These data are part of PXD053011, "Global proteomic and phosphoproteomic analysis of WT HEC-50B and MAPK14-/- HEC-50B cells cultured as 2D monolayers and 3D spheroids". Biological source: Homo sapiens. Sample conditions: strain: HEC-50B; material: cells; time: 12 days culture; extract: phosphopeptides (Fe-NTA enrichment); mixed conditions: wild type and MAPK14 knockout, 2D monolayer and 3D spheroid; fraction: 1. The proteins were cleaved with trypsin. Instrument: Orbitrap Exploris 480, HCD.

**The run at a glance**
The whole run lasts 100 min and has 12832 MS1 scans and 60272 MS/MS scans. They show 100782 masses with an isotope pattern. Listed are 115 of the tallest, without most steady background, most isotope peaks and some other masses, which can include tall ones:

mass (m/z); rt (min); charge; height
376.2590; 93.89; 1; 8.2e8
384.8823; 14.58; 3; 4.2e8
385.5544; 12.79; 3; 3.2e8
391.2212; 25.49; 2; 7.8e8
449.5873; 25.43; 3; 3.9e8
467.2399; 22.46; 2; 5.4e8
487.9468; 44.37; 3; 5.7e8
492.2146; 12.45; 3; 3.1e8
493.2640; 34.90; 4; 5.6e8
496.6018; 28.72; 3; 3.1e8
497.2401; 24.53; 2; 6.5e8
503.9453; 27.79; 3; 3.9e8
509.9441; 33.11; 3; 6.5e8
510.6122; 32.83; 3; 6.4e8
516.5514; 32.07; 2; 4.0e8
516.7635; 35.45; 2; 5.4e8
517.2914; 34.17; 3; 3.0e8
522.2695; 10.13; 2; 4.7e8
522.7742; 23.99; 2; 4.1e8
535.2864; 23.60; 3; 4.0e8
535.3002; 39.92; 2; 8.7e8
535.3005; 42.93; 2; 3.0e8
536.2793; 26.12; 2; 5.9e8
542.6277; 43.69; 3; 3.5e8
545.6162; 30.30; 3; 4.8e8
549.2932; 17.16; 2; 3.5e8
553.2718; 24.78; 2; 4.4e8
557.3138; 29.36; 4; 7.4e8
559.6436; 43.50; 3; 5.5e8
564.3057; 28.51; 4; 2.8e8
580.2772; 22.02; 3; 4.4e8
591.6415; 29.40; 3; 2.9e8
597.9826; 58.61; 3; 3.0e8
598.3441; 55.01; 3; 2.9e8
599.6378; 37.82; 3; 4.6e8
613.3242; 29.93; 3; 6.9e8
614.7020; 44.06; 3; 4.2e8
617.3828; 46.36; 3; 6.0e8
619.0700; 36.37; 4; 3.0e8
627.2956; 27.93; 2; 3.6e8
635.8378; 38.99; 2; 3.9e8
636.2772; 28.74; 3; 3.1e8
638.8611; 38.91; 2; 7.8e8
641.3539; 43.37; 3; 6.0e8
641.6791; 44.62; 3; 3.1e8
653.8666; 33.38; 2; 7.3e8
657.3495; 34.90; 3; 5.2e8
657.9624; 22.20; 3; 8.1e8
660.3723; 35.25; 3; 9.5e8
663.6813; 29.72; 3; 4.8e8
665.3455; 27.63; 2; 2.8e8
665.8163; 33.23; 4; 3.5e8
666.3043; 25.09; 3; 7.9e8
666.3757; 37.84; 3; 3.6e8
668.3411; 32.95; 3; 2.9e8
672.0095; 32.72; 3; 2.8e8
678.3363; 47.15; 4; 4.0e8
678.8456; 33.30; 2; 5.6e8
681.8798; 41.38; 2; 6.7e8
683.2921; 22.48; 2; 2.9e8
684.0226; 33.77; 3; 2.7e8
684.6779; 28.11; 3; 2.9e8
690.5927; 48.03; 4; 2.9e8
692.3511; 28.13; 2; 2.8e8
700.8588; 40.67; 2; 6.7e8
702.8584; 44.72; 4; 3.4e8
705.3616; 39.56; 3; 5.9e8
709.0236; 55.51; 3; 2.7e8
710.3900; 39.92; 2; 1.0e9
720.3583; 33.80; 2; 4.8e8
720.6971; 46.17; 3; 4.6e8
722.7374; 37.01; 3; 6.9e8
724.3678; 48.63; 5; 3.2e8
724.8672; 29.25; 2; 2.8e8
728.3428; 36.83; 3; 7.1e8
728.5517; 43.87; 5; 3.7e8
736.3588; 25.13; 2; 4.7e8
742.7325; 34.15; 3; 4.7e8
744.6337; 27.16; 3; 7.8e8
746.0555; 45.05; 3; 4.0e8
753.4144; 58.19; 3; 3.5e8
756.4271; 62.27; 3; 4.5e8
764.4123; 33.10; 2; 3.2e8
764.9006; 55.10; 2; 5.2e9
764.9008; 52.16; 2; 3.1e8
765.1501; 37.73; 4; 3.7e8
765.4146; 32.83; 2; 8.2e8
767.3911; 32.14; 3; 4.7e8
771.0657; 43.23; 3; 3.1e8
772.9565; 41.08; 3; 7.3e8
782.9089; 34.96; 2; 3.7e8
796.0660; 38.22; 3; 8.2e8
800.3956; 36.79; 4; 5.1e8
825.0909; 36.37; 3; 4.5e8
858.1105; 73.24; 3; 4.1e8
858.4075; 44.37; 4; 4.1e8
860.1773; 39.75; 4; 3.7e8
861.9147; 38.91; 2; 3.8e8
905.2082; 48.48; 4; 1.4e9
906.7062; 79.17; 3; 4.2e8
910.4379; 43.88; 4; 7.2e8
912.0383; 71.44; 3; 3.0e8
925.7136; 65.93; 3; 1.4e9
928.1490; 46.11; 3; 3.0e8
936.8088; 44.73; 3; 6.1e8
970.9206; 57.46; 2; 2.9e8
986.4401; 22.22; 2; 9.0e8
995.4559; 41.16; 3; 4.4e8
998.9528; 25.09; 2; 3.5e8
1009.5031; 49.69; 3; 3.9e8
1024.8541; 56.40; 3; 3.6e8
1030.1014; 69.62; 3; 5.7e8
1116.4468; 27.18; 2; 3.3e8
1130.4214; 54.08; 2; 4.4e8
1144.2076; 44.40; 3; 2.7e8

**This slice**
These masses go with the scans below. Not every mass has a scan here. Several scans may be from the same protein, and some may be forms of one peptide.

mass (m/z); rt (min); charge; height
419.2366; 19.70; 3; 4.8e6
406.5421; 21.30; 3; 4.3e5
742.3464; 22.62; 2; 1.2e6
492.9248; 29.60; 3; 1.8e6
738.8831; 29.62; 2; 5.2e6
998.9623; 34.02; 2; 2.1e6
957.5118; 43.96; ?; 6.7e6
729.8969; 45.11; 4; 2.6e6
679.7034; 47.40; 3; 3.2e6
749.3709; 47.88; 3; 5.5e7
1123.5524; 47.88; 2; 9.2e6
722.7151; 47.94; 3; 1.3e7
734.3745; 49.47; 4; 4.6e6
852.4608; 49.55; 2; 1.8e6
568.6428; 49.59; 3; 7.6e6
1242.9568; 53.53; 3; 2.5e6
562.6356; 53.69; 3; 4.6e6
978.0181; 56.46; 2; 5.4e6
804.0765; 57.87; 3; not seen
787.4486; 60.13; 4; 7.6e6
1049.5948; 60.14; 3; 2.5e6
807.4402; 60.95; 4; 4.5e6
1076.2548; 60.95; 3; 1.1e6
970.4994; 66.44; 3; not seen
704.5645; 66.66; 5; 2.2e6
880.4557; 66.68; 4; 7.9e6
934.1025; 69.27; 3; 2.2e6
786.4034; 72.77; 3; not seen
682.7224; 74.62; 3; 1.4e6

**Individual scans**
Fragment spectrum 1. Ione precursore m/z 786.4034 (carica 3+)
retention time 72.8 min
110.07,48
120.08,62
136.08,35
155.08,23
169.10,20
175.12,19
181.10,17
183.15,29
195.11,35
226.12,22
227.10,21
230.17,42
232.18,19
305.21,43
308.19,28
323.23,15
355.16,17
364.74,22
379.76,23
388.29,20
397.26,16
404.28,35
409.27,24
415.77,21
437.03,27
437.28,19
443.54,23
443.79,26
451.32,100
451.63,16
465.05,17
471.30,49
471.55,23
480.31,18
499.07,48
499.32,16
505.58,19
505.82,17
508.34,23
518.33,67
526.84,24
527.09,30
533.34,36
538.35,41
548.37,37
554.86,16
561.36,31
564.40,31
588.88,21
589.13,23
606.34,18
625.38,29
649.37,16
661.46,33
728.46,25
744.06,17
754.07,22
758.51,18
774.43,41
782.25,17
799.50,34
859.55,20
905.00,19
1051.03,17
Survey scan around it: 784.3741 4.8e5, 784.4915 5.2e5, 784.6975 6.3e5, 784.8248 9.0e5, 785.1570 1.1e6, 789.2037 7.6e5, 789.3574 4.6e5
Rank 1: (+304.21)-C(+57.02)ALS(+79.97)S(+79.97)PSLAFTPPIK(+304.21) (confidence 0.60); else (+304.21)-C(+57.02)ALSS(+79.97)PS(+79.97)LAFTPPIK(+304.21) (confidence 0.15); else (+304.21)-C(+57.02)ALS(+79.97)SPS(+79.97)LAFTPPIK(+304.21) (confidence 0.05)
The peaks do not settle the modification site.
Source protein: Nucleoporin NUP35 (NUP35, Q8NFH5)
Ion assignments, taking the likeliest candidate:
ion	m/z
F immonium	120.08
cleaved tag	305.21
y4++	379.76
y1	451.32
y2	564.40
b3	649.37
y3	661.46
y4	758.51
y5	859.55

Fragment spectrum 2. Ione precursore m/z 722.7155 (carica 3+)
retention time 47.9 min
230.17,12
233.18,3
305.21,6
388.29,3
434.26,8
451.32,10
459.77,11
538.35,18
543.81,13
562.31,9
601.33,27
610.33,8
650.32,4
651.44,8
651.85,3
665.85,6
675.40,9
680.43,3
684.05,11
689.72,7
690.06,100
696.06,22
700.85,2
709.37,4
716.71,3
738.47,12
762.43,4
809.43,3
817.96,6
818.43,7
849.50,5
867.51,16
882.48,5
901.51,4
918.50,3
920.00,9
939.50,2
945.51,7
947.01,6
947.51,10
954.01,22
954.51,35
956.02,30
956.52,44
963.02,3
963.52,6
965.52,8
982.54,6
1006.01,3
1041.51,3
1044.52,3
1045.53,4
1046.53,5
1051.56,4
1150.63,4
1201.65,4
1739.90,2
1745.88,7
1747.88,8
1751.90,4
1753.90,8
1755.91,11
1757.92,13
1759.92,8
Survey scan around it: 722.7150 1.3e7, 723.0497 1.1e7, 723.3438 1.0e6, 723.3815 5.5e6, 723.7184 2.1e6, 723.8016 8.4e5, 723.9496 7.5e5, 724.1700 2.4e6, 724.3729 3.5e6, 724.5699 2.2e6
Rank 1: (+304.21)-EGALSRVS(+79.97)DESLSK(+304.21) (confidence 0.99)
Source protein: Sodium-dependent phosphate transporter 2 (SLC20A2, Q08357)
Ion assignments:
ion	m/z
cleaved tag	305.21
b1	434.26
y1	451.32
b6++	459.77
y2	538.35
b8-H3PO4++	543.81
b3	562.31
b9-H3PO4++	601.33
b9++	650.32
y3	651.44
b10-H3PO4++	665.85
b4	675.40
parent-H3PO4+++	690.06
b11-H3PO4++	709.37
parent-H2O+++	716.71
y4	738.47
b5	762.43
b13-H3PO4++	809.43
y13-H3PO4++	817.96
y5-H2O	849.50
y5	867.51
b6-NH3	901.51
y6	982.54
y7-H3PO4	1051.56
y8-H3PO4	1150.63
b9-H3PO4	1201.65

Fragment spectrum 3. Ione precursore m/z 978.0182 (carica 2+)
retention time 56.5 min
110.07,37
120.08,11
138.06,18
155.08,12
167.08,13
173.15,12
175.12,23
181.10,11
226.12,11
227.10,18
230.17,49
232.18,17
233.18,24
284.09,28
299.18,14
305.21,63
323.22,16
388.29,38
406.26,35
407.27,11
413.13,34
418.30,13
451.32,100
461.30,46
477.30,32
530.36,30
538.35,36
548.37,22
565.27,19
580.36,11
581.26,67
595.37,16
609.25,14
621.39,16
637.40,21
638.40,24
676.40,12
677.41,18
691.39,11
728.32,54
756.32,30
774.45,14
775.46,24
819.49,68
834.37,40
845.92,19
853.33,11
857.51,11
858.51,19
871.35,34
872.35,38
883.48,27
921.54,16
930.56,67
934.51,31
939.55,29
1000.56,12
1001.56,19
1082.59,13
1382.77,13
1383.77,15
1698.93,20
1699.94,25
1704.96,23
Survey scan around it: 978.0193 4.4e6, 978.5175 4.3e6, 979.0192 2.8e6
Rank 1: (+304.21)-TAPT(+79.97)LSPEHWK(+304.21) (confidence 0.55); else (+304.21)-TAPTLS(+79.97)PEHWK(+304.21) (confidence 0.45)
The peaks do not settle the modification site.
Source protein: Chromosome alignment-maintaining phosphoprotein 1 (CHAMP1, Q96JM3)
Ion assignments, taking the likeliest candidate:
ion	m/z
H immonium	110.07
cleaved tag	305.21
b1	406.26
y1	451.32
b2	477.30
y2	637.40
y3	774.45
b6-H3PO4	857.51
y5	1000.56

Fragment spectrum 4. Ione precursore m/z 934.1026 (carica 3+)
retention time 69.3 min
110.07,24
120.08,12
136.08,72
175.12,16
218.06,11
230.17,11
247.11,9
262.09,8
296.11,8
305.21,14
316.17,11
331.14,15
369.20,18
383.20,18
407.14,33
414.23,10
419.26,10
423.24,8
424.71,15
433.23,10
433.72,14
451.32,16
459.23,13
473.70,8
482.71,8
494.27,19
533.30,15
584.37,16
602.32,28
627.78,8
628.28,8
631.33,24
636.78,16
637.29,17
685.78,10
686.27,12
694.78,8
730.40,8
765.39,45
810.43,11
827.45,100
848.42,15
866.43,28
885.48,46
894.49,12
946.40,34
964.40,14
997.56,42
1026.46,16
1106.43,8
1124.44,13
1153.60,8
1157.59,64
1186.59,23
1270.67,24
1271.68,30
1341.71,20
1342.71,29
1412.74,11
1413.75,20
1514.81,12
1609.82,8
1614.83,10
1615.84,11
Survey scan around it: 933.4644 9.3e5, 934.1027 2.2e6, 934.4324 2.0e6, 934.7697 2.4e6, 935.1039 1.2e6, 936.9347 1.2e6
Rank 1: (+304.21)-NNS(+79.97)YTC(+57.02)YTAAIC(+57.02)GLPVHATFR (confidence 0.99)
Source protein: Sodium-dependent phosphate transporter 2 (SLC20A2, Q08357)
Ion assignments:
ion	m/z
H immonium	110.07
F immonium	120.08
Y immonium	136.08
y1	175.12
internal C(+57.02)G	218.06
internal TC(+57.02)	262.09
cleaved tag	305.21
y5++	316.17
internal IC(+57.02)G	331.14
y7++	414.23
b1	419.26
y3	423.24
y4	494.27
b2	533.30
b3-H3PO4	602.32
y5	631.33
y6	730.40
b4-H3PO4	765.39
y7-NH3	810.43
y7	827.45
b5-H3PO4	866.43
b5-H2O	946.40
b5	964.40
y9	997.56
b6-H3PO4	1026.46
b6-H2O	1106.43
b6	1124.44
y10	1157.59
y11	1270.67
y11 iso1	1271.68
y12	1341.71
y12 iso1	1342.71
y13	1412.74

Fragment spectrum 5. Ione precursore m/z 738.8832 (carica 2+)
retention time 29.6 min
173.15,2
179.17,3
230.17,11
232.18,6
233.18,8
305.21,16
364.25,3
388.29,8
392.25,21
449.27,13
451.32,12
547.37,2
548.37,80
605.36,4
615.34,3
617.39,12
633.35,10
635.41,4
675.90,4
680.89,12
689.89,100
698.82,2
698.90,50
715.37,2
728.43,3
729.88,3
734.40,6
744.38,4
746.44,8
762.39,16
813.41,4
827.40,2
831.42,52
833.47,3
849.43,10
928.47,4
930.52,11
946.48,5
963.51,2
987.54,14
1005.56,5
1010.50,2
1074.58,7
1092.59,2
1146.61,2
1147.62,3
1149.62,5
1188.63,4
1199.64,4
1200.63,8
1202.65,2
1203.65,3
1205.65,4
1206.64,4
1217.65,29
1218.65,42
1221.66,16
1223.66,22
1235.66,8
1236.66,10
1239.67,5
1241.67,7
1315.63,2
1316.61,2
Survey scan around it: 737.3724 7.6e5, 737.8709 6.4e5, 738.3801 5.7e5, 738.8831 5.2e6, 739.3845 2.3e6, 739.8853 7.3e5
Rank 1: (+304.21)-SGPSES(+79.97)PK(+304.21) (confidence 0.99)
Source protein: Chromosome alignment-maintaining phosphoprotein 1 (CHAMP1, Q96JM3)
Ion assignments:
ion	m/z
cleaved tag	305.21
a1	364.25
b1	392.25
b2	449.27
y1	451.32
y2	548.37
a4	605.36
b4-H2O	615.34
y3-H3PO4	617.39
b4	633.35
parent-H3PO4++	689.89
y3	715.37
parent-H2O++	729.88
a5	734.40
b5-H2O	744.38
y4-H3PO4	746.44
b5	762.39
b6-H3PO4	831.42
y5-H3PO4	833.47
b7-H3PO4	928.47
y6-H3PO4	930.52
y7-H3PO4	987.54

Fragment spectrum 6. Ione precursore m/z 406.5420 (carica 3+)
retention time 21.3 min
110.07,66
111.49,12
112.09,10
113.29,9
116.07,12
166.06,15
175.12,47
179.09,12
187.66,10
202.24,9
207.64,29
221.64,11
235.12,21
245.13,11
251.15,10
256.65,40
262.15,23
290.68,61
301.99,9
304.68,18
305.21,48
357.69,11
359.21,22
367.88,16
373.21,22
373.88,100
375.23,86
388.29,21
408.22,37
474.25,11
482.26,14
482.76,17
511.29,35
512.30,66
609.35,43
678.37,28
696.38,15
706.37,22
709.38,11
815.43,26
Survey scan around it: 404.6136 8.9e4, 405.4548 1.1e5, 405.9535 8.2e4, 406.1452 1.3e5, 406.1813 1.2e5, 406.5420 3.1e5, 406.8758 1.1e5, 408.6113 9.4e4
Rank 1: (+304.21)-HS(+79.97)PHLSR (confidence 0.99)
Source protein: Huntingtin-interacting protein 1-related protein (HIP1R, O75146)
Ion assignments:
ion	m/z
H immonium	110.07
R-NH3 immonium	112.09
y1	175.12
b1++	221.64
internal PH	235.12
y2-NH3	245.13
internal HL	251.15
y4++	256.65
y2	262.15
b3-H3PO4++	304.68
cleaved tag	305.21
b4-H3PO4++	373.21
parent-H3PO4+++	373.88
y3	375.23
b2-H3PO4	511.29
y4	512.30
y5	609.35
y6-H3PO4	678.37

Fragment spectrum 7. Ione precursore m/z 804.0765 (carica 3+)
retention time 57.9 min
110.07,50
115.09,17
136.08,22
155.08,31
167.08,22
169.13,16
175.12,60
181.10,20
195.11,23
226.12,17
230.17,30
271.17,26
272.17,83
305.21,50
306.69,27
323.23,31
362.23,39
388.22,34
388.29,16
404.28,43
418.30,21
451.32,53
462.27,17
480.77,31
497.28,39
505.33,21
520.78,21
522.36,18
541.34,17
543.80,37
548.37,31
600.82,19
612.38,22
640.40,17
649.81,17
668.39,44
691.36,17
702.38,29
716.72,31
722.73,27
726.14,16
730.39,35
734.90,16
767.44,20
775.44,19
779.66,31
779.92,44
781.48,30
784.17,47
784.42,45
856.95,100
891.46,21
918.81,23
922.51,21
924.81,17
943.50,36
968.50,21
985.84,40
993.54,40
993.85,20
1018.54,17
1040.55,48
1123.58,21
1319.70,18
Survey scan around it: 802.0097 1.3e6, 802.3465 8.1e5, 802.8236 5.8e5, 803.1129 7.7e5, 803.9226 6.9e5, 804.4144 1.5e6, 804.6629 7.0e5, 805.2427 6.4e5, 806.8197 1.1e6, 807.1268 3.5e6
Rank 1: (+304.21)-VHAYFAPVT(+79.97)PPTAVAGSGQR (confidence 0.99)
Source protein: F-box/LRR-repeat protein 2 (FBXL2, Q9UKC9)
Ion assignments:
ion	m/z
H immonium	110.07
Y immonium	136.08
y1	175.12
b2++	271.17
cleaved tag	305.21
b3++	306.69
b4++	388.22
b1	404.28
b6++	497.28
y11++	520.78
b2	541.34
b3	612.38
b4	775.44
b5	922.51
y10	943.50
y11	1040.55
y12-H3PO4	1123.58
y14-H3PO4	1319.70

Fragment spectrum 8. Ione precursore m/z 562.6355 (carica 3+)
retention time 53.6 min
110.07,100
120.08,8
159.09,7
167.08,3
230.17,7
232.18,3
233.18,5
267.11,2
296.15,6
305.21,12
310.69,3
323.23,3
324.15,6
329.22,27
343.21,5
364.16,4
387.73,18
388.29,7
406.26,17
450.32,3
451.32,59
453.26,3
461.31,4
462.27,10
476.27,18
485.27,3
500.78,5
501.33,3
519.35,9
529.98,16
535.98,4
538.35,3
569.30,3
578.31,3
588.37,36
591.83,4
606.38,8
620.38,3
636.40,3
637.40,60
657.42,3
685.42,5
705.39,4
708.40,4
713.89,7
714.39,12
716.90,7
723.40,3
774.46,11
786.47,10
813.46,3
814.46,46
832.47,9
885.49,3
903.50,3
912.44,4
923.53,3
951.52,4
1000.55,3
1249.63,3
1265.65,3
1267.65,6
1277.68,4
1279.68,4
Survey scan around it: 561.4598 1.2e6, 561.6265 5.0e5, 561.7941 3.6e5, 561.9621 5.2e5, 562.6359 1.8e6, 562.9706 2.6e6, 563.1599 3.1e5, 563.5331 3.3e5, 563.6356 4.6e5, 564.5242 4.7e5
Rank 1: (+304.21)-TLS(+79.97)PEHWK(+304.21) (confidence 0.99)
Source protein: Chromosome alignment-maintaining phosphoprotein 1 (CHAMP1, Q96JM3)
Ion assignments:
ion	m/z
H immonium	110.07
W immonium	159.09
internal EH	267.11
internal HW-CO	296.15
cleaved tag	305.21
y2-NH3++	310.69
internal HW	324.15
internal PEH	364.16
y3++	387.73
b1	406.26
y1	451.32
b6-H3PO4++	476.27
y5++	500.78
b2-H2O	501.33
b2	519.35
parent-H3PO4+++	529.98
b7-H3PO4++	569.30
b3-H3PO4	588.37
y7-H3PO4++	591.83
y2-NH3	620.38
y2	637.40
b4-H3PO4	685.42
y3	774.46
b5-H3PO4	814.46
y4-H2O	885.49
y4	903.50
b5	912.44
b6-H3PO4	951.52
y5	1000.55

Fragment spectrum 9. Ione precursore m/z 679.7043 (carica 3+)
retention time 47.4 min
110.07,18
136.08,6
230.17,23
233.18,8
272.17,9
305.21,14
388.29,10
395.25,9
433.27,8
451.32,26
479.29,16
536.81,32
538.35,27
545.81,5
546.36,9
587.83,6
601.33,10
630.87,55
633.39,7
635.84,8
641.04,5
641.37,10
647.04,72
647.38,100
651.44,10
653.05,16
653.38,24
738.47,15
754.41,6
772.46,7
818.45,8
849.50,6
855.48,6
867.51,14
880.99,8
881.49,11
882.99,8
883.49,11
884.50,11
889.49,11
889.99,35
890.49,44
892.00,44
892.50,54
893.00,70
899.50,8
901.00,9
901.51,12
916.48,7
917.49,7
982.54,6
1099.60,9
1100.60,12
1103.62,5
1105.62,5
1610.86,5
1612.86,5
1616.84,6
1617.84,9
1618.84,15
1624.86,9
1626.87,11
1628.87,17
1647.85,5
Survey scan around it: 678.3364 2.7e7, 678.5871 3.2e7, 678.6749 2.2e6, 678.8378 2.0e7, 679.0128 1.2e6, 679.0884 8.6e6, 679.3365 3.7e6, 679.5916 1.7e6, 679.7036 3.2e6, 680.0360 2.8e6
Compared with scan 2, this peptide measures about 129.03 Da lighter. Shared peaks include scan 2's y1, y2, y3, y4, y5 and y6. Shifted by that mass, divided by the ion's charge: that scan's b3 to 433.27 (b2 here), b4 to 546.36 (b3 here), b5 to 633.39 (b4 here), b6++ to 395.25 (b5++ here).
Rank 1: (+304.21)-GALSRVS(+79.97)DESLSK(+304.21) (confidence 0.99)
Source protein: Sodium-dependent phosphate transporter 2 (SLC20A2, Q08357)
Ion assignments:
ion	m/z
cleaved tag	305.21
b5++	395.25
b2	433.27
y1	451.32
b7-H3PO4++	479.29
b8-H3PO4++	536.81
y2	538.35
b3	546.36
b9-H3PO4++	601.33
b4	633.39
parent-H3PO4+++	647.04
parent-H3PO4+++ iso1	647.38
y3	651.44
y4	738.47
b5-NH3	772.46
y5-H2O	849.50
y5	867.51
y6	982.54

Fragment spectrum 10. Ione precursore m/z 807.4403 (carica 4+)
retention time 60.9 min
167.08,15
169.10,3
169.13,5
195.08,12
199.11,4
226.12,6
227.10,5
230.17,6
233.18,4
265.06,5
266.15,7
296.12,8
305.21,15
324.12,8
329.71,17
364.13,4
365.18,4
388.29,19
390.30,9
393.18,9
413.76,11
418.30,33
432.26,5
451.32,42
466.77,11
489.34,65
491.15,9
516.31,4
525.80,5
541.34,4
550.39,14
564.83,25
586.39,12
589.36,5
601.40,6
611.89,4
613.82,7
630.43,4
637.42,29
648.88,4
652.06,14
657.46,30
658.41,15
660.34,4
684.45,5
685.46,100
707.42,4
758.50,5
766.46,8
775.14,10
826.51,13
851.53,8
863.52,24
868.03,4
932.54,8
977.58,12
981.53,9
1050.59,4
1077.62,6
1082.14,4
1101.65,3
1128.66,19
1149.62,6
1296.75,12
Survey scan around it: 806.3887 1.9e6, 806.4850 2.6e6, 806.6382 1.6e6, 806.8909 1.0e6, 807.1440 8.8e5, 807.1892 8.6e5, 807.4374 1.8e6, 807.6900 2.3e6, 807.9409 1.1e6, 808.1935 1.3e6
Rank 1: (+304.21)-LAPVPS(+79.97)PEPQK(+304.21)PAPVS(+79.97)PESVK(+304.21) (confidence 0.99)
Source protein: Chromosome alignment-maintaining phosphoprotein 1 (CHAMP1, Q96JM3)
Ion assignments:
ion	m/z
internal AP	169.10
internal PE-CO	199.11
internal PQ	226.12
internal PE	227.10
internal PS(+79.97)	265.06
internal PAP	266.15
cleaved tag	305.21
internal VPS(+79.97)	364.13
a1	390.30
b1	418.30
y5++	432.26
y1	451.32
y6-H3PO4++	466.77
b2	489.34
internal PS(+79.97)PE	491.15
y7-H3PO4++	516.31
y2	550.39
y8-H3PO4++	564.83
b3	586.39
internal K(+304.21)PA	601.40
y8++	613.82
y3	637.42
y10-H3PO4++	648.88
a4	657.46
b4	685.46
y4	766.46
internal PQK(+304.21)PA	826.51
b6-H3PO4	851.53
y5	863.52
b11-H3PO4++	868.03
y6-H3PO4	932.54
y13-H3PO4++	977.58
b8-H3PO4	1077.62
y8-H3PO4	1128.66
y10-H3PO4	1296.75

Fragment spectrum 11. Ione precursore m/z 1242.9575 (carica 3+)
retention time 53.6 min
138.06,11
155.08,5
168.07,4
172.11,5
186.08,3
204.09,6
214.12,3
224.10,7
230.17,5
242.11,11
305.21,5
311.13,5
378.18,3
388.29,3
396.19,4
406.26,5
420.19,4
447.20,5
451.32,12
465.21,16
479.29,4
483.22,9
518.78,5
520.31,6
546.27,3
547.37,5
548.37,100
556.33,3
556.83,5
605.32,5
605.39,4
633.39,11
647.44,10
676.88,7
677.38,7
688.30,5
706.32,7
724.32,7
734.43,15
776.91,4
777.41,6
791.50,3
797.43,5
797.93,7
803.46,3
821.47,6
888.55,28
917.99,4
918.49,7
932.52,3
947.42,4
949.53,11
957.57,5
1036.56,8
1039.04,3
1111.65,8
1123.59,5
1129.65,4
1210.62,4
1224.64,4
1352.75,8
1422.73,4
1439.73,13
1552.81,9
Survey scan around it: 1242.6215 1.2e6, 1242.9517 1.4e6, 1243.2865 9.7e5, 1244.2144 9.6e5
Rank 1: (+304.21)-TNLTSQSSTTNLPGSPGSPGSPGSPGS(+79.97)PGSVPK(+304.21) isolated at M+1 (confidence 0.98)
Source protein: Serine/threonine-protein phosphatase 4 regulatory subunit 3A (PPP4R3A, Q6IN85)
Ion assignments:
ion	m/z
internal PG	155.08
internal PGS-H2O	224.10
internal PGS	242.11
cleaved tag	305.21
internal PGSPG	396.19
b1	406.26
y1	451.32
y7-H3PO4++	479.29
internal PGSPGS	483.22
b2	520.31
y2	548.37
y9-H3PO4++	556.33
y9-H3PO4++ iso1	556.83
y9++	605.32
a3	605.39
b3	633.39
y3	647.44
y12-H3PO4++	676.88
y12-H3PO4++ iso1	677.38
b4	734.43
y5	791.50
y15-H3PO4++	797.43
y15-H3PO4++ iso1	797.93
b5-H2O	803.46
b5	821.47
y6	888.55
y18-H3PO4++	917.99
y18-H3PO4++ iso1	918.49
b6	949.53
y7-H3PO4	957.57
b7	1036.56
y9-H3PO4	1111.65
b8	1123.59
b9	1224.64
y12-H3PO4	1352.75
b11	1439.73
b12	1552.81

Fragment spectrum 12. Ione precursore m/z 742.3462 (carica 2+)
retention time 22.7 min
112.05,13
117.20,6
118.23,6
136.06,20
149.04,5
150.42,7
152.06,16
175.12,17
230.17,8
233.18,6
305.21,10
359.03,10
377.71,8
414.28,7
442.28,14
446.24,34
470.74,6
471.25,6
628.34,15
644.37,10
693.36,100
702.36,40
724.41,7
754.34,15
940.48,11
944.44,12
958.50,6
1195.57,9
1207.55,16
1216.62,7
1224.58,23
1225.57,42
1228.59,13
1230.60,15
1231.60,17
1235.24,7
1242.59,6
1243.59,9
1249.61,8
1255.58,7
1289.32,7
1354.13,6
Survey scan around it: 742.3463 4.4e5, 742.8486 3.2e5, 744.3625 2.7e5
Rank 1: no reliable match

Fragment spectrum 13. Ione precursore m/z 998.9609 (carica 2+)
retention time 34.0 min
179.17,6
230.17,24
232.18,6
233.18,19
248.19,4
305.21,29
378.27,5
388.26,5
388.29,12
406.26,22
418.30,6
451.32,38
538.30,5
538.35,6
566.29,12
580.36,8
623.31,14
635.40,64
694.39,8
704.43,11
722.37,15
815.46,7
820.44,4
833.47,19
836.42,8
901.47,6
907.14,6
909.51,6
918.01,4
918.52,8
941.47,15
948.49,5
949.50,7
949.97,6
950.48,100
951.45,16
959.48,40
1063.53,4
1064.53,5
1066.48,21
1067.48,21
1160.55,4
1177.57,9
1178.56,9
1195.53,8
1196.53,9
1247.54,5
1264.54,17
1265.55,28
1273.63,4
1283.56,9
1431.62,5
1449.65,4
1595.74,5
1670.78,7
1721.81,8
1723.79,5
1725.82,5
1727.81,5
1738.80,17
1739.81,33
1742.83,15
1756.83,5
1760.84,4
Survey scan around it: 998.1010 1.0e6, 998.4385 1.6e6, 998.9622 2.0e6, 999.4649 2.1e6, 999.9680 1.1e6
Rank 1: (+304.21)-TC(+57.02)GVNDDES(+79.97)PSK(+304.21) (confidence 0.99)
Source protein: DNA helicase B (HELB, Q8NG08)
Ion assignments:
ion	m/z
cleaved tag	305.21
a1	378.27
b1	406.26
y1	451.32
a2	538.30
y2	538.35
b2	566.29
b3	623.31
y3	635.40
y4-H3PO4	704.43
y5-H3PO4	833.47
b5	836.42
y6-H3PO4	948.49
parent-H3PO4++	949.97
b6	951.45
y7-H3PO4	1063.53
y7-H3PO4 iso1	1064.53
b7	1066.48
b7 iso1	1067.48
y8-H3PO4	1177.57
y8-H3PO4 iso1	1178.56
b8	1195.53
b8 iso1	1196.53
b9-H3PO4	1264.54
y10	1431.62

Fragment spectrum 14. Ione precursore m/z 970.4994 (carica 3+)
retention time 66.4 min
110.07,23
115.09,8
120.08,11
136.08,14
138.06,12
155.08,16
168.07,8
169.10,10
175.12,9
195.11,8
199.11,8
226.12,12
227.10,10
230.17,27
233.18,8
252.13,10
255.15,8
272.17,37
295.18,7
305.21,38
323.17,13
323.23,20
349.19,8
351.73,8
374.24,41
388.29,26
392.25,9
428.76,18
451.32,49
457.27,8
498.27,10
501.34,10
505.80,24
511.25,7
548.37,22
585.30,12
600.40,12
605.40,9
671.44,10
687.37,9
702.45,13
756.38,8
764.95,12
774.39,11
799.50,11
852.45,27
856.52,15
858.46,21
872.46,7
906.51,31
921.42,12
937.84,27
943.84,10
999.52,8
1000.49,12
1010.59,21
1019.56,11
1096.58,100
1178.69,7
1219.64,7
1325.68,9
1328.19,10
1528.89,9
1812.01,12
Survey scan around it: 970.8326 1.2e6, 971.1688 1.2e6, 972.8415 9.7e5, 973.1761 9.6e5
Rank 1: (+304.21)-S(+79.97)PSESPEPWK(+304.21)PFPAVSPEPR (confidence 0.45); else (+304.21)-SPSES(+79.97)PEPWK(+304.21)PFPAVSPEPR (confidence 0.40); else (+304.21)-SPS(+79.97)ESPEPWK(+304.21)PFPAVSPEPR (confidence 0.15)
The peaks do not settle the modification site.
Source protein: Chromosome alignment-maintaining phosphoprotein 1 (CHAMP1, Q96JM3)
Ion assignments, taking the likeliest candidate:
ion	m/z
F immonium	120.08
y1	175.12
y2-NH3	255.15
y2	272.17
cleaved tag	305.21
y4	498.27
y5	585.30
b4-H3PO4	687.37
y11++	764.95
b5-H3PO4	774.39
y8	852.45
b10-H3PO4++	858.46
y13++	906.51
parent-H3PO4+++	937.84
y9	999.52
b7-H3PO4	1000.49
y15++	1019.56
y10	1096.58
y19++	1219.64
y11	1528.89
y13	1812.01

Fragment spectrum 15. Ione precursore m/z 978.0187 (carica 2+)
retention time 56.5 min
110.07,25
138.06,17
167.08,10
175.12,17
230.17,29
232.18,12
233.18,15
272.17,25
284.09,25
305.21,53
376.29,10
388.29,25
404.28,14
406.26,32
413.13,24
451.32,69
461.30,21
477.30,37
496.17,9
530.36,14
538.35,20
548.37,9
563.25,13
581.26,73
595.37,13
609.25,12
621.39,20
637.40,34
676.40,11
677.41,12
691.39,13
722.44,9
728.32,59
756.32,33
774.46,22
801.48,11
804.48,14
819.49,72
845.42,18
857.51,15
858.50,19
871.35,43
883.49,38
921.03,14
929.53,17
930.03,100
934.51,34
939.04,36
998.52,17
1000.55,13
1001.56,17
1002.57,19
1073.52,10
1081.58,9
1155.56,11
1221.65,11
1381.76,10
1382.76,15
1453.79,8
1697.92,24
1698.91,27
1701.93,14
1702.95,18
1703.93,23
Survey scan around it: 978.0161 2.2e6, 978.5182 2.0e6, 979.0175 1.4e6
Against scan 8, the neutral mass is about 269.14 Da heavier. The peaks in common include scan 8's b1, y1, y2, y3 and y5.
Rank 1: (+304.21)-TAPTLS(+79.97)PEHWK(+304.21) (confidence 0.65); else (+304.21)-TAPT(+79.97)LSPEHWK(+304.21) (confidence 0.35)
The peaks do not settle the modification site.
Source protein: Chromosome alignment-maintaining phosphoprotein 1 (CHAMP1, Q96JM3)
Ion assignments, taking the likeliest candidate:
ion	m/z
H immonium	110.07
cleaved tag	305.21
b1	406.26
y1	451.32
b2	477.30
y2	637.40
y3	774.46
b6-H3PO4	857.51
y5	1000.55

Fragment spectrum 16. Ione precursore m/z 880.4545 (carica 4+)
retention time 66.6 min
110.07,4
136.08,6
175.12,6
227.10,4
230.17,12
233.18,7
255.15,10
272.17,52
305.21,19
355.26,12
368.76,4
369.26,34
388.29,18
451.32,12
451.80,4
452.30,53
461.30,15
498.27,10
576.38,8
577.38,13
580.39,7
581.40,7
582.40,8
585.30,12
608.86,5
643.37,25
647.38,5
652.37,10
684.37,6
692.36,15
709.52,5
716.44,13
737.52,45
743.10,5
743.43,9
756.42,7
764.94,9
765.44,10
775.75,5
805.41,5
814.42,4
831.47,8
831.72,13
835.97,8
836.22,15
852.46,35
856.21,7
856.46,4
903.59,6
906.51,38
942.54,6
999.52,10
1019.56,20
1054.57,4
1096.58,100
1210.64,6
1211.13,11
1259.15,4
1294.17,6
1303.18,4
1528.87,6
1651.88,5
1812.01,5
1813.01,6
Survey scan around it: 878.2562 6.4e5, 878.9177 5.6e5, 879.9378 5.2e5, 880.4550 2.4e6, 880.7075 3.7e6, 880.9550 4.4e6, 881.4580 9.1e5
Rank 1: (+304.21)-K(+304.21)PS(+79.97)PSES(+79.97)PEPWK(+304.21)PFPAVSPEPR (confidence 0.90); else (+304.21)-K(+304.21)PSPS(+79.97)ES(+79.97)PEPWK(+304.21)PFPAVSPEPR (confidence 0.05)
The peaks do not settle the modification site.
Source protein: Chromosome alignment-maintaining phosphoprotein 1 (CHAMP1, Q96JM3)
Ion assignments, taking the likeliest candidate:
ion	m/z
y1	175.12
internal PE	227.10
y2-NH3	255.15
y2	272.17
cleaved tag	305.21
b1++	369.26
b3-H3PO4++	452.30
y4	498.27
y5	585.30
b6-H3PO4++	608.86
y6	684.37
b7-H3PO4++	692.36
a1	709.52
internal PWK(+304.21)	716.44
b1	737.52
y11++	764.94
b9-H3PO4++	805.41
y8	852.46
b3-H3PO4	903.59
y13++	906.51
internal PEPWK(+304.21)	942.54
y9	999.52
y15++	1019.56
y10	1096.58
y19-H3PO4++	1210.64
y19-H3PO4++ iso1	1211.13
y11	1528.87
y13	1812.01
y13 iso1	1813.01

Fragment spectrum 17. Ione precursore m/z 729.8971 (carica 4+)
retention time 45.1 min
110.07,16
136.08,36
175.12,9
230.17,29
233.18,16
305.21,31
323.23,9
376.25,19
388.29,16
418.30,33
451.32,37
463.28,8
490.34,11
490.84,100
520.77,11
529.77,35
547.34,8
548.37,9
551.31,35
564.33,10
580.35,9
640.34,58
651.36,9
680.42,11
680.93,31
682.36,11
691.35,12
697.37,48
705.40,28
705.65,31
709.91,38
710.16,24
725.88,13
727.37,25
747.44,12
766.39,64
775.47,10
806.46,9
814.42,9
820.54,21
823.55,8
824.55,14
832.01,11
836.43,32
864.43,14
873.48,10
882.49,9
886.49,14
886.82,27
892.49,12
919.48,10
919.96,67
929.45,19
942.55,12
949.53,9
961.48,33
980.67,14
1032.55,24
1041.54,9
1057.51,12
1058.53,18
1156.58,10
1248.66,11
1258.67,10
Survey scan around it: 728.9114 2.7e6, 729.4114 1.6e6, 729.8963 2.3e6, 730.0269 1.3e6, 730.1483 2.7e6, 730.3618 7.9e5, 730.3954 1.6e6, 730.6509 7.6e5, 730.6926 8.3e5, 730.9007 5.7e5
Rank 1: (+304.21)-ASTSDYQVISDRQT(+79.97)PK(+304.21)K(+304.21) (confidence 0.95)
Source protein: Nucleoporin NUP35 (NUP35, Q8NFH5)
Ion assignments:
ion	m/z
Y immonium	136.08
cleaved tag	305.21
b1	376.25
y1	451.32
b2	463.28
y3++	490.84
b3	564.33
b4	651.36
parent-H3PO4++++	705.40
parent-H3PO4++++ iso1	705.65
b5	766.39
y8-H3PO4++	775.47
b12++	814.42
y9-H3PO4++	832.01
b14-H3PO4++	919.96
b6	929.45
y3	980.67
b7	1057.51
b8	1156.58

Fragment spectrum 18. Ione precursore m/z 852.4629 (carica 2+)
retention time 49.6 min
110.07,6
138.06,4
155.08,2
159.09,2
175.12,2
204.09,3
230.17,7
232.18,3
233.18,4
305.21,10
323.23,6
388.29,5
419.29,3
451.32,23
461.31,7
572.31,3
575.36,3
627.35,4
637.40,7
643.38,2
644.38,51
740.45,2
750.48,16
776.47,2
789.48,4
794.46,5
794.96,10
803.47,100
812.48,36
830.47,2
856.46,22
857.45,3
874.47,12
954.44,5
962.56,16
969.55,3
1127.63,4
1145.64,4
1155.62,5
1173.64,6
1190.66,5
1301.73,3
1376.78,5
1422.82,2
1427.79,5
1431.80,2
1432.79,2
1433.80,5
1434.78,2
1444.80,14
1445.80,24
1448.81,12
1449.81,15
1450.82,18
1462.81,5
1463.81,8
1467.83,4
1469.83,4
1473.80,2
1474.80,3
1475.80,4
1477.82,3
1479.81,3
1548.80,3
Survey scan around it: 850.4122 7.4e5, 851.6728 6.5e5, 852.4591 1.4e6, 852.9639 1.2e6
Rank 1: (+304.21)-RGGS(+79.97)PDLWK(+304.21) (confidence 0.99)
Source protein: Chromosome alignment-maintaining phosphoprotein 1 (CHAMP1, Q96JM3)
Ion assignments:
ion	m/z
W immonium	159.09
cleaved tag	305.21
y1	451.32
b1	461.31
b3	575.36
y2	637.40
b4-H3PO4	644.38
y3	750.48
parent-H3PO4++	803.47
b6-H3PO4	856.46
b6	954.44
y5	962.56
b7-H3PO4	969.55
b8-H3PO4	1155.62

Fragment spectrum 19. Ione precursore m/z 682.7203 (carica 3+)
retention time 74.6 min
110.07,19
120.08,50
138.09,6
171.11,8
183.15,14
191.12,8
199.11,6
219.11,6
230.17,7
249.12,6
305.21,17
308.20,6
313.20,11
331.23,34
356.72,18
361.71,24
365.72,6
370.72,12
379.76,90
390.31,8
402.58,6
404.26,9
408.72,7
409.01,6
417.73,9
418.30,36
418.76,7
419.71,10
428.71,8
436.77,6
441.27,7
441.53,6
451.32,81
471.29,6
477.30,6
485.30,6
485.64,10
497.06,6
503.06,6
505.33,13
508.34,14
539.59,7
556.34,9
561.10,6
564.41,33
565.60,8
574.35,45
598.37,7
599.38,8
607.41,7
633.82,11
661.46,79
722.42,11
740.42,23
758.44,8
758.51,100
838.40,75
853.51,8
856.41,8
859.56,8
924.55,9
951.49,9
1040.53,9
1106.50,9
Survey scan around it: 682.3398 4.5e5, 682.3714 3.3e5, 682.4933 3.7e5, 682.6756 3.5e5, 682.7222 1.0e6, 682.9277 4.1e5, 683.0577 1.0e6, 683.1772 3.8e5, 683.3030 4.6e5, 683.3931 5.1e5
Rank 1: (+304.21)-LSS(+79.97)PSLAFTPPIK(+304.21) (confidence 0.99)
Source protein: Nucleoporin NUP35 (NUP35, Q8NFH5)
Ion assignments:
ion	m/z
F immonium	120.08
internal TP-CO	171.11
internal AF-CO	191.12
internal TP	199.11
internal AF	219.11
internal FT	249.12
cleaved tag	305.21
internal PPI	308.20
y3++	331.23
y4++	379.76
a1	390.31
b1	418.30
y1	451.32
b2	505.33
y2	564.41
b3-H3PO4	574.35
y3	661.46
b5-H3PO4	758.44
y4	758.51
b5-H2O	838.40
b5	856.41
y5	859.56
b6-H2O	951.49
b7	1040.53

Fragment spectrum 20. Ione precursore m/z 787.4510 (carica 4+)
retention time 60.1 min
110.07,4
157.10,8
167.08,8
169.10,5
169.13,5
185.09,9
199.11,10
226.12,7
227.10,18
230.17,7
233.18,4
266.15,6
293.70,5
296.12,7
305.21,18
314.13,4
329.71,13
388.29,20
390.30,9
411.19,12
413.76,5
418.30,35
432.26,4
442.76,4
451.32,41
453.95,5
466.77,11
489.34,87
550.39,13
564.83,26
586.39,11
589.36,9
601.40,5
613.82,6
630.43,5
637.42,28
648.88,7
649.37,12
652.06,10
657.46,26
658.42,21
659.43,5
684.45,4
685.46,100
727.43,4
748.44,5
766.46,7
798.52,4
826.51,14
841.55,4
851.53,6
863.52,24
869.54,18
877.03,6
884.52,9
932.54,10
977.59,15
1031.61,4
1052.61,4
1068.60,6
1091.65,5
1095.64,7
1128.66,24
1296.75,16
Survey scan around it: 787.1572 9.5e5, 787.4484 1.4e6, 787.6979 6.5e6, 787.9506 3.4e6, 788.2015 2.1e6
Compared with scan 10, this peptide measures about 79.96 Da lighter. Shared peaks include that scan's b4, y1, y2, y3, y4, y5, y5++ and y8++.
Rank 1: (+304.21)-LAPVPSPEPQK(+304.21)PAPVS(+79.97)PESVK(+304.21) (confidence 0.99)
Source protein: Chromosome alignment-maintaining phosphoprotein 1 (CHAMP1, Q96JM3)
Ion assignments:
ion	m/z
internal PS-CO	157.10
internal PS-H2O	167.08
internal AP	169.10
internal PS	185.09
internal PE-CO	199.11
internal PQ	226.12
internal PE	227.10
internal PAP	266.15
internal SPE-H2O	296.12
cleaved tag	305.21
internal SPE	314.13
a1	390.30
internal PSPE	411.19
b1	418.30
y5++	432.26
y1	451.32
y6-H3PO4++	466.77
b2	489.34
y2	550.39
y8-H3PO4++	564.83
b3	586.39
internal K(+304.21)PA	601.40
y8++	613.82
y3	637.42
y10-H3PO4++	648.88
a4	657.46
b4	685.46
y4	766.46
internal PQK(+304.21)PA	826.51
a6	841.55
b6-H2O	851.53
y5	863.52
b6	869.54
b11++	877.03
internal PEPQK(+304.21)	884.52
y6-H3PO4	932.54
y13-H3PO4++	977.59
y7-H3PO4	1031.61
b8	1095.64
y8-H3PO4	1128.66
y10-H3PO4	1296.75

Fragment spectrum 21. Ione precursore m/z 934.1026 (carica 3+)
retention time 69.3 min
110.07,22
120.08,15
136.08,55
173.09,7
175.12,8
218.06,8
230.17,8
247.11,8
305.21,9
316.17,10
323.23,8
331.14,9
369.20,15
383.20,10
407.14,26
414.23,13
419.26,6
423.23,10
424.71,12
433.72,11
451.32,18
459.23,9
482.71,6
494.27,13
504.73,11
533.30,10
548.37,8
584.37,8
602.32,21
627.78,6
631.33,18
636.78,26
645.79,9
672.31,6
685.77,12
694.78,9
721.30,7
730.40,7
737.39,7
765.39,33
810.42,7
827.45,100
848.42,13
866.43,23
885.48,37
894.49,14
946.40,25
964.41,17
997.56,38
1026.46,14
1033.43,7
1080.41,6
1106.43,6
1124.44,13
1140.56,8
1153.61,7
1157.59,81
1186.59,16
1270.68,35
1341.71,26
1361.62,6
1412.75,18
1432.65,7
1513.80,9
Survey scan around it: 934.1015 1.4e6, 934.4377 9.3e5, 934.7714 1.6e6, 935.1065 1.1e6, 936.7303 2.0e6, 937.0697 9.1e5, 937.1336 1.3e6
Same precursor as scan 4 and at about the same time. Recurring here: scan 4's y6, y7, y7++, y9, y10, y11, y12 and y13.
Rank 1: (+304.21)-NNS(+79.97)YTC(+57.02)YTAAIC(+57.02)GLPVHATFR (confidence 0.99)
Source protein: Sodium-dependent phosphate transporter 2 (SLC20A2, Q08357)
Ion assignments:
ion	m/z
H immonium	110.07
F immonium	120.08
Y immonium	136.08
internal TA	173.09
y1	175.12
internal C(+57.02)G	218.06
cleaved tag	305.21
y5++	316.17
internal IC(+57.02)G	331.14
y7++	414.23
b1	419.26
y3	423.23
y4	494.27
b2	533.30
b3-H3PO4	602.32
y5	631.33
a3	672.31
y6	730.40
b4-H3PO4	765.39
y7-NH3	810.42
y7	827.45
b5-H3PO4	866.43
b5-H2O	946.40
b5	964.41
y9	997.56
b6-H3PO4	1026.46
b6-H2O	1106.43
b6	1124.44
y10-NH3	1140.56
y10	1157.59
y11	1270.68
y12	1341.71
b9-H3PO4	1361.62
y13	1412.75
b10-H3PO4	1432.65
y14	1513.80

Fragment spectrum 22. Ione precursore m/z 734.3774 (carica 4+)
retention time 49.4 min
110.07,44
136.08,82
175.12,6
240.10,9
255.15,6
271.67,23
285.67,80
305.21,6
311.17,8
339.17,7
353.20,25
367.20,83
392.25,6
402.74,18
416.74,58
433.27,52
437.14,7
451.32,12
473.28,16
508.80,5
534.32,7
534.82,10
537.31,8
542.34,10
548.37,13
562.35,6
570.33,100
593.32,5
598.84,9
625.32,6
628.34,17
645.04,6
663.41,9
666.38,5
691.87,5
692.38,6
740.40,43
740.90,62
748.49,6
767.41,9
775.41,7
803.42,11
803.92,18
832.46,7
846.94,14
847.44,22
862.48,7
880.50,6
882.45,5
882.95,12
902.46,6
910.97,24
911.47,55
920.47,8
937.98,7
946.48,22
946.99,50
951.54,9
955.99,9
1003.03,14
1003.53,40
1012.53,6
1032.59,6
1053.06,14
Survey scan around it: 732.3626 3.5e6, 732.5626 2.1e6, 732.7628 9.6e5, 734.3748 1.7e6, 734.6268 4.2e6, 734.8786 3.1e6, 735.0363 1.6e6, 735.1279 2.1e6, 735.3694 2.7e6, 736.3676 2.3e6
Rank 1: (+304.21)-QHYVLAGASGS(+79.97)PGEEVAIRPSTAPR (confidence 0.95)
Source protein: Huntingtin-interacting protein 1-related protein (HIP1R, O75146)
Ion assignments:
ion	m/z
H immonium	110.07
Y immonium	136.08
y1	175.12
y2-NH3	255.15
b2++	285.67
cleaved tag	305.21
b3++	367.20
b4++	416.74
b1	433.27
b5++	473.28
b6++	508.80
y10++	534.32
b7++	537.31
a2	542.34
b2	570.33
y11++	598.84
y6	628.34
y13++	691.87
y13++ iso1	692.38
y14++	740.40
y14++ iso1	740.90
y7-NH3	767.41
y16-H3PO4++	803.42
y16-H3PO4++ iso1	803.92
b4	832.46
y17-H3PO4++	846.94
y17-H3PO4++ iso1	847.44
y8-NH3	880.50
y18-H3PO4++	882.45
y19-H3PO4++	910.97
y20-H3PO4++	946.48
y9-NH3	951.54
y21-H3PO4++	1003.03

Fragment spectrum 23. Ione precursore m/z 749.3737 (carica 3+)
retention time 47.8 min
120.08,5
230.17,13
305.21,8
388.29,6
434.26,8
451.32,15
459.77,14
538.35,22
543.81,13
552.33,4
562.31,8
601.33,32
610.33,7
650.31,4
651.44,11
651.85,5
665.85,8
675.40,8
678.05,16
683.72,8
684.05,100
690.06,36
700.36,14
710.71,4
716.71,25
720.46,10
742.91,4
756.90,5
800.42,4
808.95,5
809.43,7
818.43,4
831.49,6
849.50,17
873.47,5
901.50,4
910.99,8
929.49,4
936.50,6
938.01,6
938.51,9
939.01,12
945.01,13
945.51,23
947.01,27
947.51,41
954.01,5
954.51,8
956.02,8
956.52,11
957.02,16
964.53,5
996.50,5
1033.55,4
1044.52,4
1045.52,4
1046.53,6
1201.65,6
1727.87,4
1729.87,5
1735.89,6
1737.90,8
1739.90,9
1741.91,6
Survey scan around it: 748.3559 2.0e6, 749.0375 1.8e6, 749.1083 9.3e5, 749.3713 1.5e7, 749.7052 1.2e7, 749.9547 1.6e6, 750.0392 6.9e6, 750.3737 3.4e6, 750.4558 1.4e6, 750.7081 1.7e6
Relative to scan 2, the neutral mass is about 79.97 Da heavier. The peaks in common include scan 2's b1, b3, b4, b6++, b9++, y1, y2 and y3. Moved by the same mass: scan 2's y4 to 818.43.
Rank 1: (+304.21)-EGALSRVS(+79.97)DES(+79.97)LSK(+304.21) (confidence 0.98)
Source protein: Sodium-dependent phosphate transporter 2 (SLC20A2, Q08357)
Ion assignments:
ion	m/z
cleaved tag	305.21
b1	434.26
y1	451.32
b6++	459.77
y2	538.35
b8-H3PO4++	543.81
b3	562.31
b9-H3PO4++	601.33
b9++	650.31
y3	651.44
b10-H3PO4++	665.85
b4	675.40
parent-H3PO4+++	716.71
y4-H3PO4	720.46
y4-H2O	800.42
y4	818.43
y5-H3PO4	849.50
b6-NH3	901.50
y6-H3PO4	964.53
b9-H3PO4	1201.65

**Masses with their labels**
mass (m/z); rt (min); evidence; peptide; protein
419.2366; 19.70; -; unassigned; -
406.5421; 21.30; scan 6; (+304.21)-HS(+79.97)PHLSR; HIP1R
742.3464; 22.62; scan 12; unassigned; -
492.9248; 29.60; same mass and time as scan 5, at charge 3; (+304.21)-SGPSES(+79.97)PK(+304.21); CHAMP1
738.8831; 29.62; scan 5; (+304.21)-SGPSES(+79.97)PK(+304.21); CHAMP1
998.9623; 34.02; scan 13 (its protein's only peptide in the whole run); (+304.21)-TC(+57.02)GVNDDES(+79.97)PSK(+304.21); HELB (rests on one peptide)
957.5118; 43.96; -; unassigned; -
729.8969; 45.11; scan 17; (+304.21)-ASTSDYQVISDRQT(+79.97)PK(+304.21)K(+304.21); NUP35
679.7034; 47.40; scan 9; (+304.21)-GALSRVS(+79.97)DESLSK(+304.21); SLC20A2
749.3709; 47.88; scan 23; (+304.21)-EGALSRVS(+79.97)DES(+79.97)LSK(+304.21); SLC20A2
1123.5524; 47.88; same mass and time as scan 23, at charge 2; (+304.21)-EGALSRVS(+79.97)DES(+79.97)LSK(+304.21); SLC20A2
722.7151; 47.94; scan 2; (+304.21)-EGALSRVS(+79.97)DESLSK(+304.21); SLC20A2
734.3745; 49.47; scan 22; (+304.21)-QHYVLAGASGS(+79.97)PGEEVAIRPSTAPR; HIP1R
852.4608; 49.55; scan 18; (+304.21)-RGGS(+79.97)PDLWK(+304.21); CHAMP1
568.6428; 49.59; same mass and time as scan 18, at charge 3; (+304.21)-RGGS(+79.97)PDLWK(+304.21); CHAMP1
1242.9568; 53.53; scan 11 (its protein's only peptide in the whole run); (+304.21)-TNLTSQSSTTNLPGSPGSPGSPGSPGS(+79.97)PGSVPK(+304.21) isolated at M+1; PPP4R3A (rests on one peptide)
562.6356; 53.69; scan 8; (+304.21)-TLS(+79.97)PEHWK(+304.21); CHAMP1
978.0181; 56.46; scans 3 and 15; (+304.21)-TAPTLS(+79.97)PEHWK(+304.21) (site uncertain); CHAMP1
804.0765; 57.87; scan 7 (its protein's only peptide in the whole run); (+304.21)-VHAYFAPVT(+79.97)PPTAVAGSGQR; FBXL2 (rests on one peptide)
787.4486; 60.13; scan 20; (+304.21)-LAPVPSPEPQK(+304.21)PAPVS(+79.97)PESVK(+304.21); CHAMP1
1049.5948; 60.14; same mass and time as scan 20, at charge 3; (+304.21)-LAPVPSPEPQK(+304.21)PAPVS(+79.97)PESVK(+304.21); CHAMP1
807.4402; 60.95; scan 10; (+304.21)-LAPVPS(+79.97)PEPQK(+304.21)PAPVS(+79.97)PESVK(+304.21); CHAMP1
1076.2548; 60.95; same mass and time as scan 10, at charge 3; (+304.21)-LAPVPS(+79.97)PEPQK(+304.21)PAPVS(+79.97)PESVK(+304.21); CHAMP1
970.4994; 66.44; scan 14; (+304.21)-S(+79.97)PSESPEPWK(+304.21)PFPAVSPEPR (site uncertain); CHAMP1
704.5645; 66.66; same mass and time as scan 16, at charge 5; (+304.21)-K(+304.21)PS(+79.97)PSES(+79.97)PEPWK(+304.21)PFPAVSPEPR (site uncertain); CHAMP1
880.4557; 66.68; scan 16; (+304.21)-K(+304.21)PS(+79.97)PSES(+79.97)PEPWK(+304.21)PFPAVSPEPR (site uncertain); CHAMP1
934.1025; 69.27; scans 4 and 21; (+304.21)-NNS(+79.97)YTC(+57.02)YTAAIC(+57.02)GLPVHATFR; SLC20A2
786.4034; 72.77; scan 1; (+304.21)-C(+57.02)ALS(+79.97)S(+79.97)PSLAFTPPIK(+304.21) (site uncertain); NUP35
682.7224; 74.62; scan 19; (+304.21)-LSS(+79.97)PSLAFTPPIK(+304.21); NUP35

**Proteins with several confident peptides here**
- Scans 1, 17 and 19: 3 peptides of Nucleoporin NUP35 (NUP35, Q8NFH5). These scans cover residues 255-269 and 295-311 of its 326 residues.
- Scans 2, 4, 9, 21 and 23: 3 peptides of Sodium-dependent phosphate transporter 2 (SLC20A2, Q08357). These scans cover residues 249-262 and 383-403 of its 652 residues.
- Scans 3, 5, 8, 10, 14, 15, 16, 18 and 20: 7 peptides of Chromosome alignment-maintaining phosphoprotein 1 (CHAMP1, Q96JM3). These scans cover residues 199-219, 280-301, 400-410, 473-481 and 502-509 of its 812 residues.
- Scans 6 and 22: 2 peptides of Huntingtin-interacting protein 1-related protein (HIP1R, O75146). These scans cover residues 928-934 and 1007-1031 of its 1068 residues.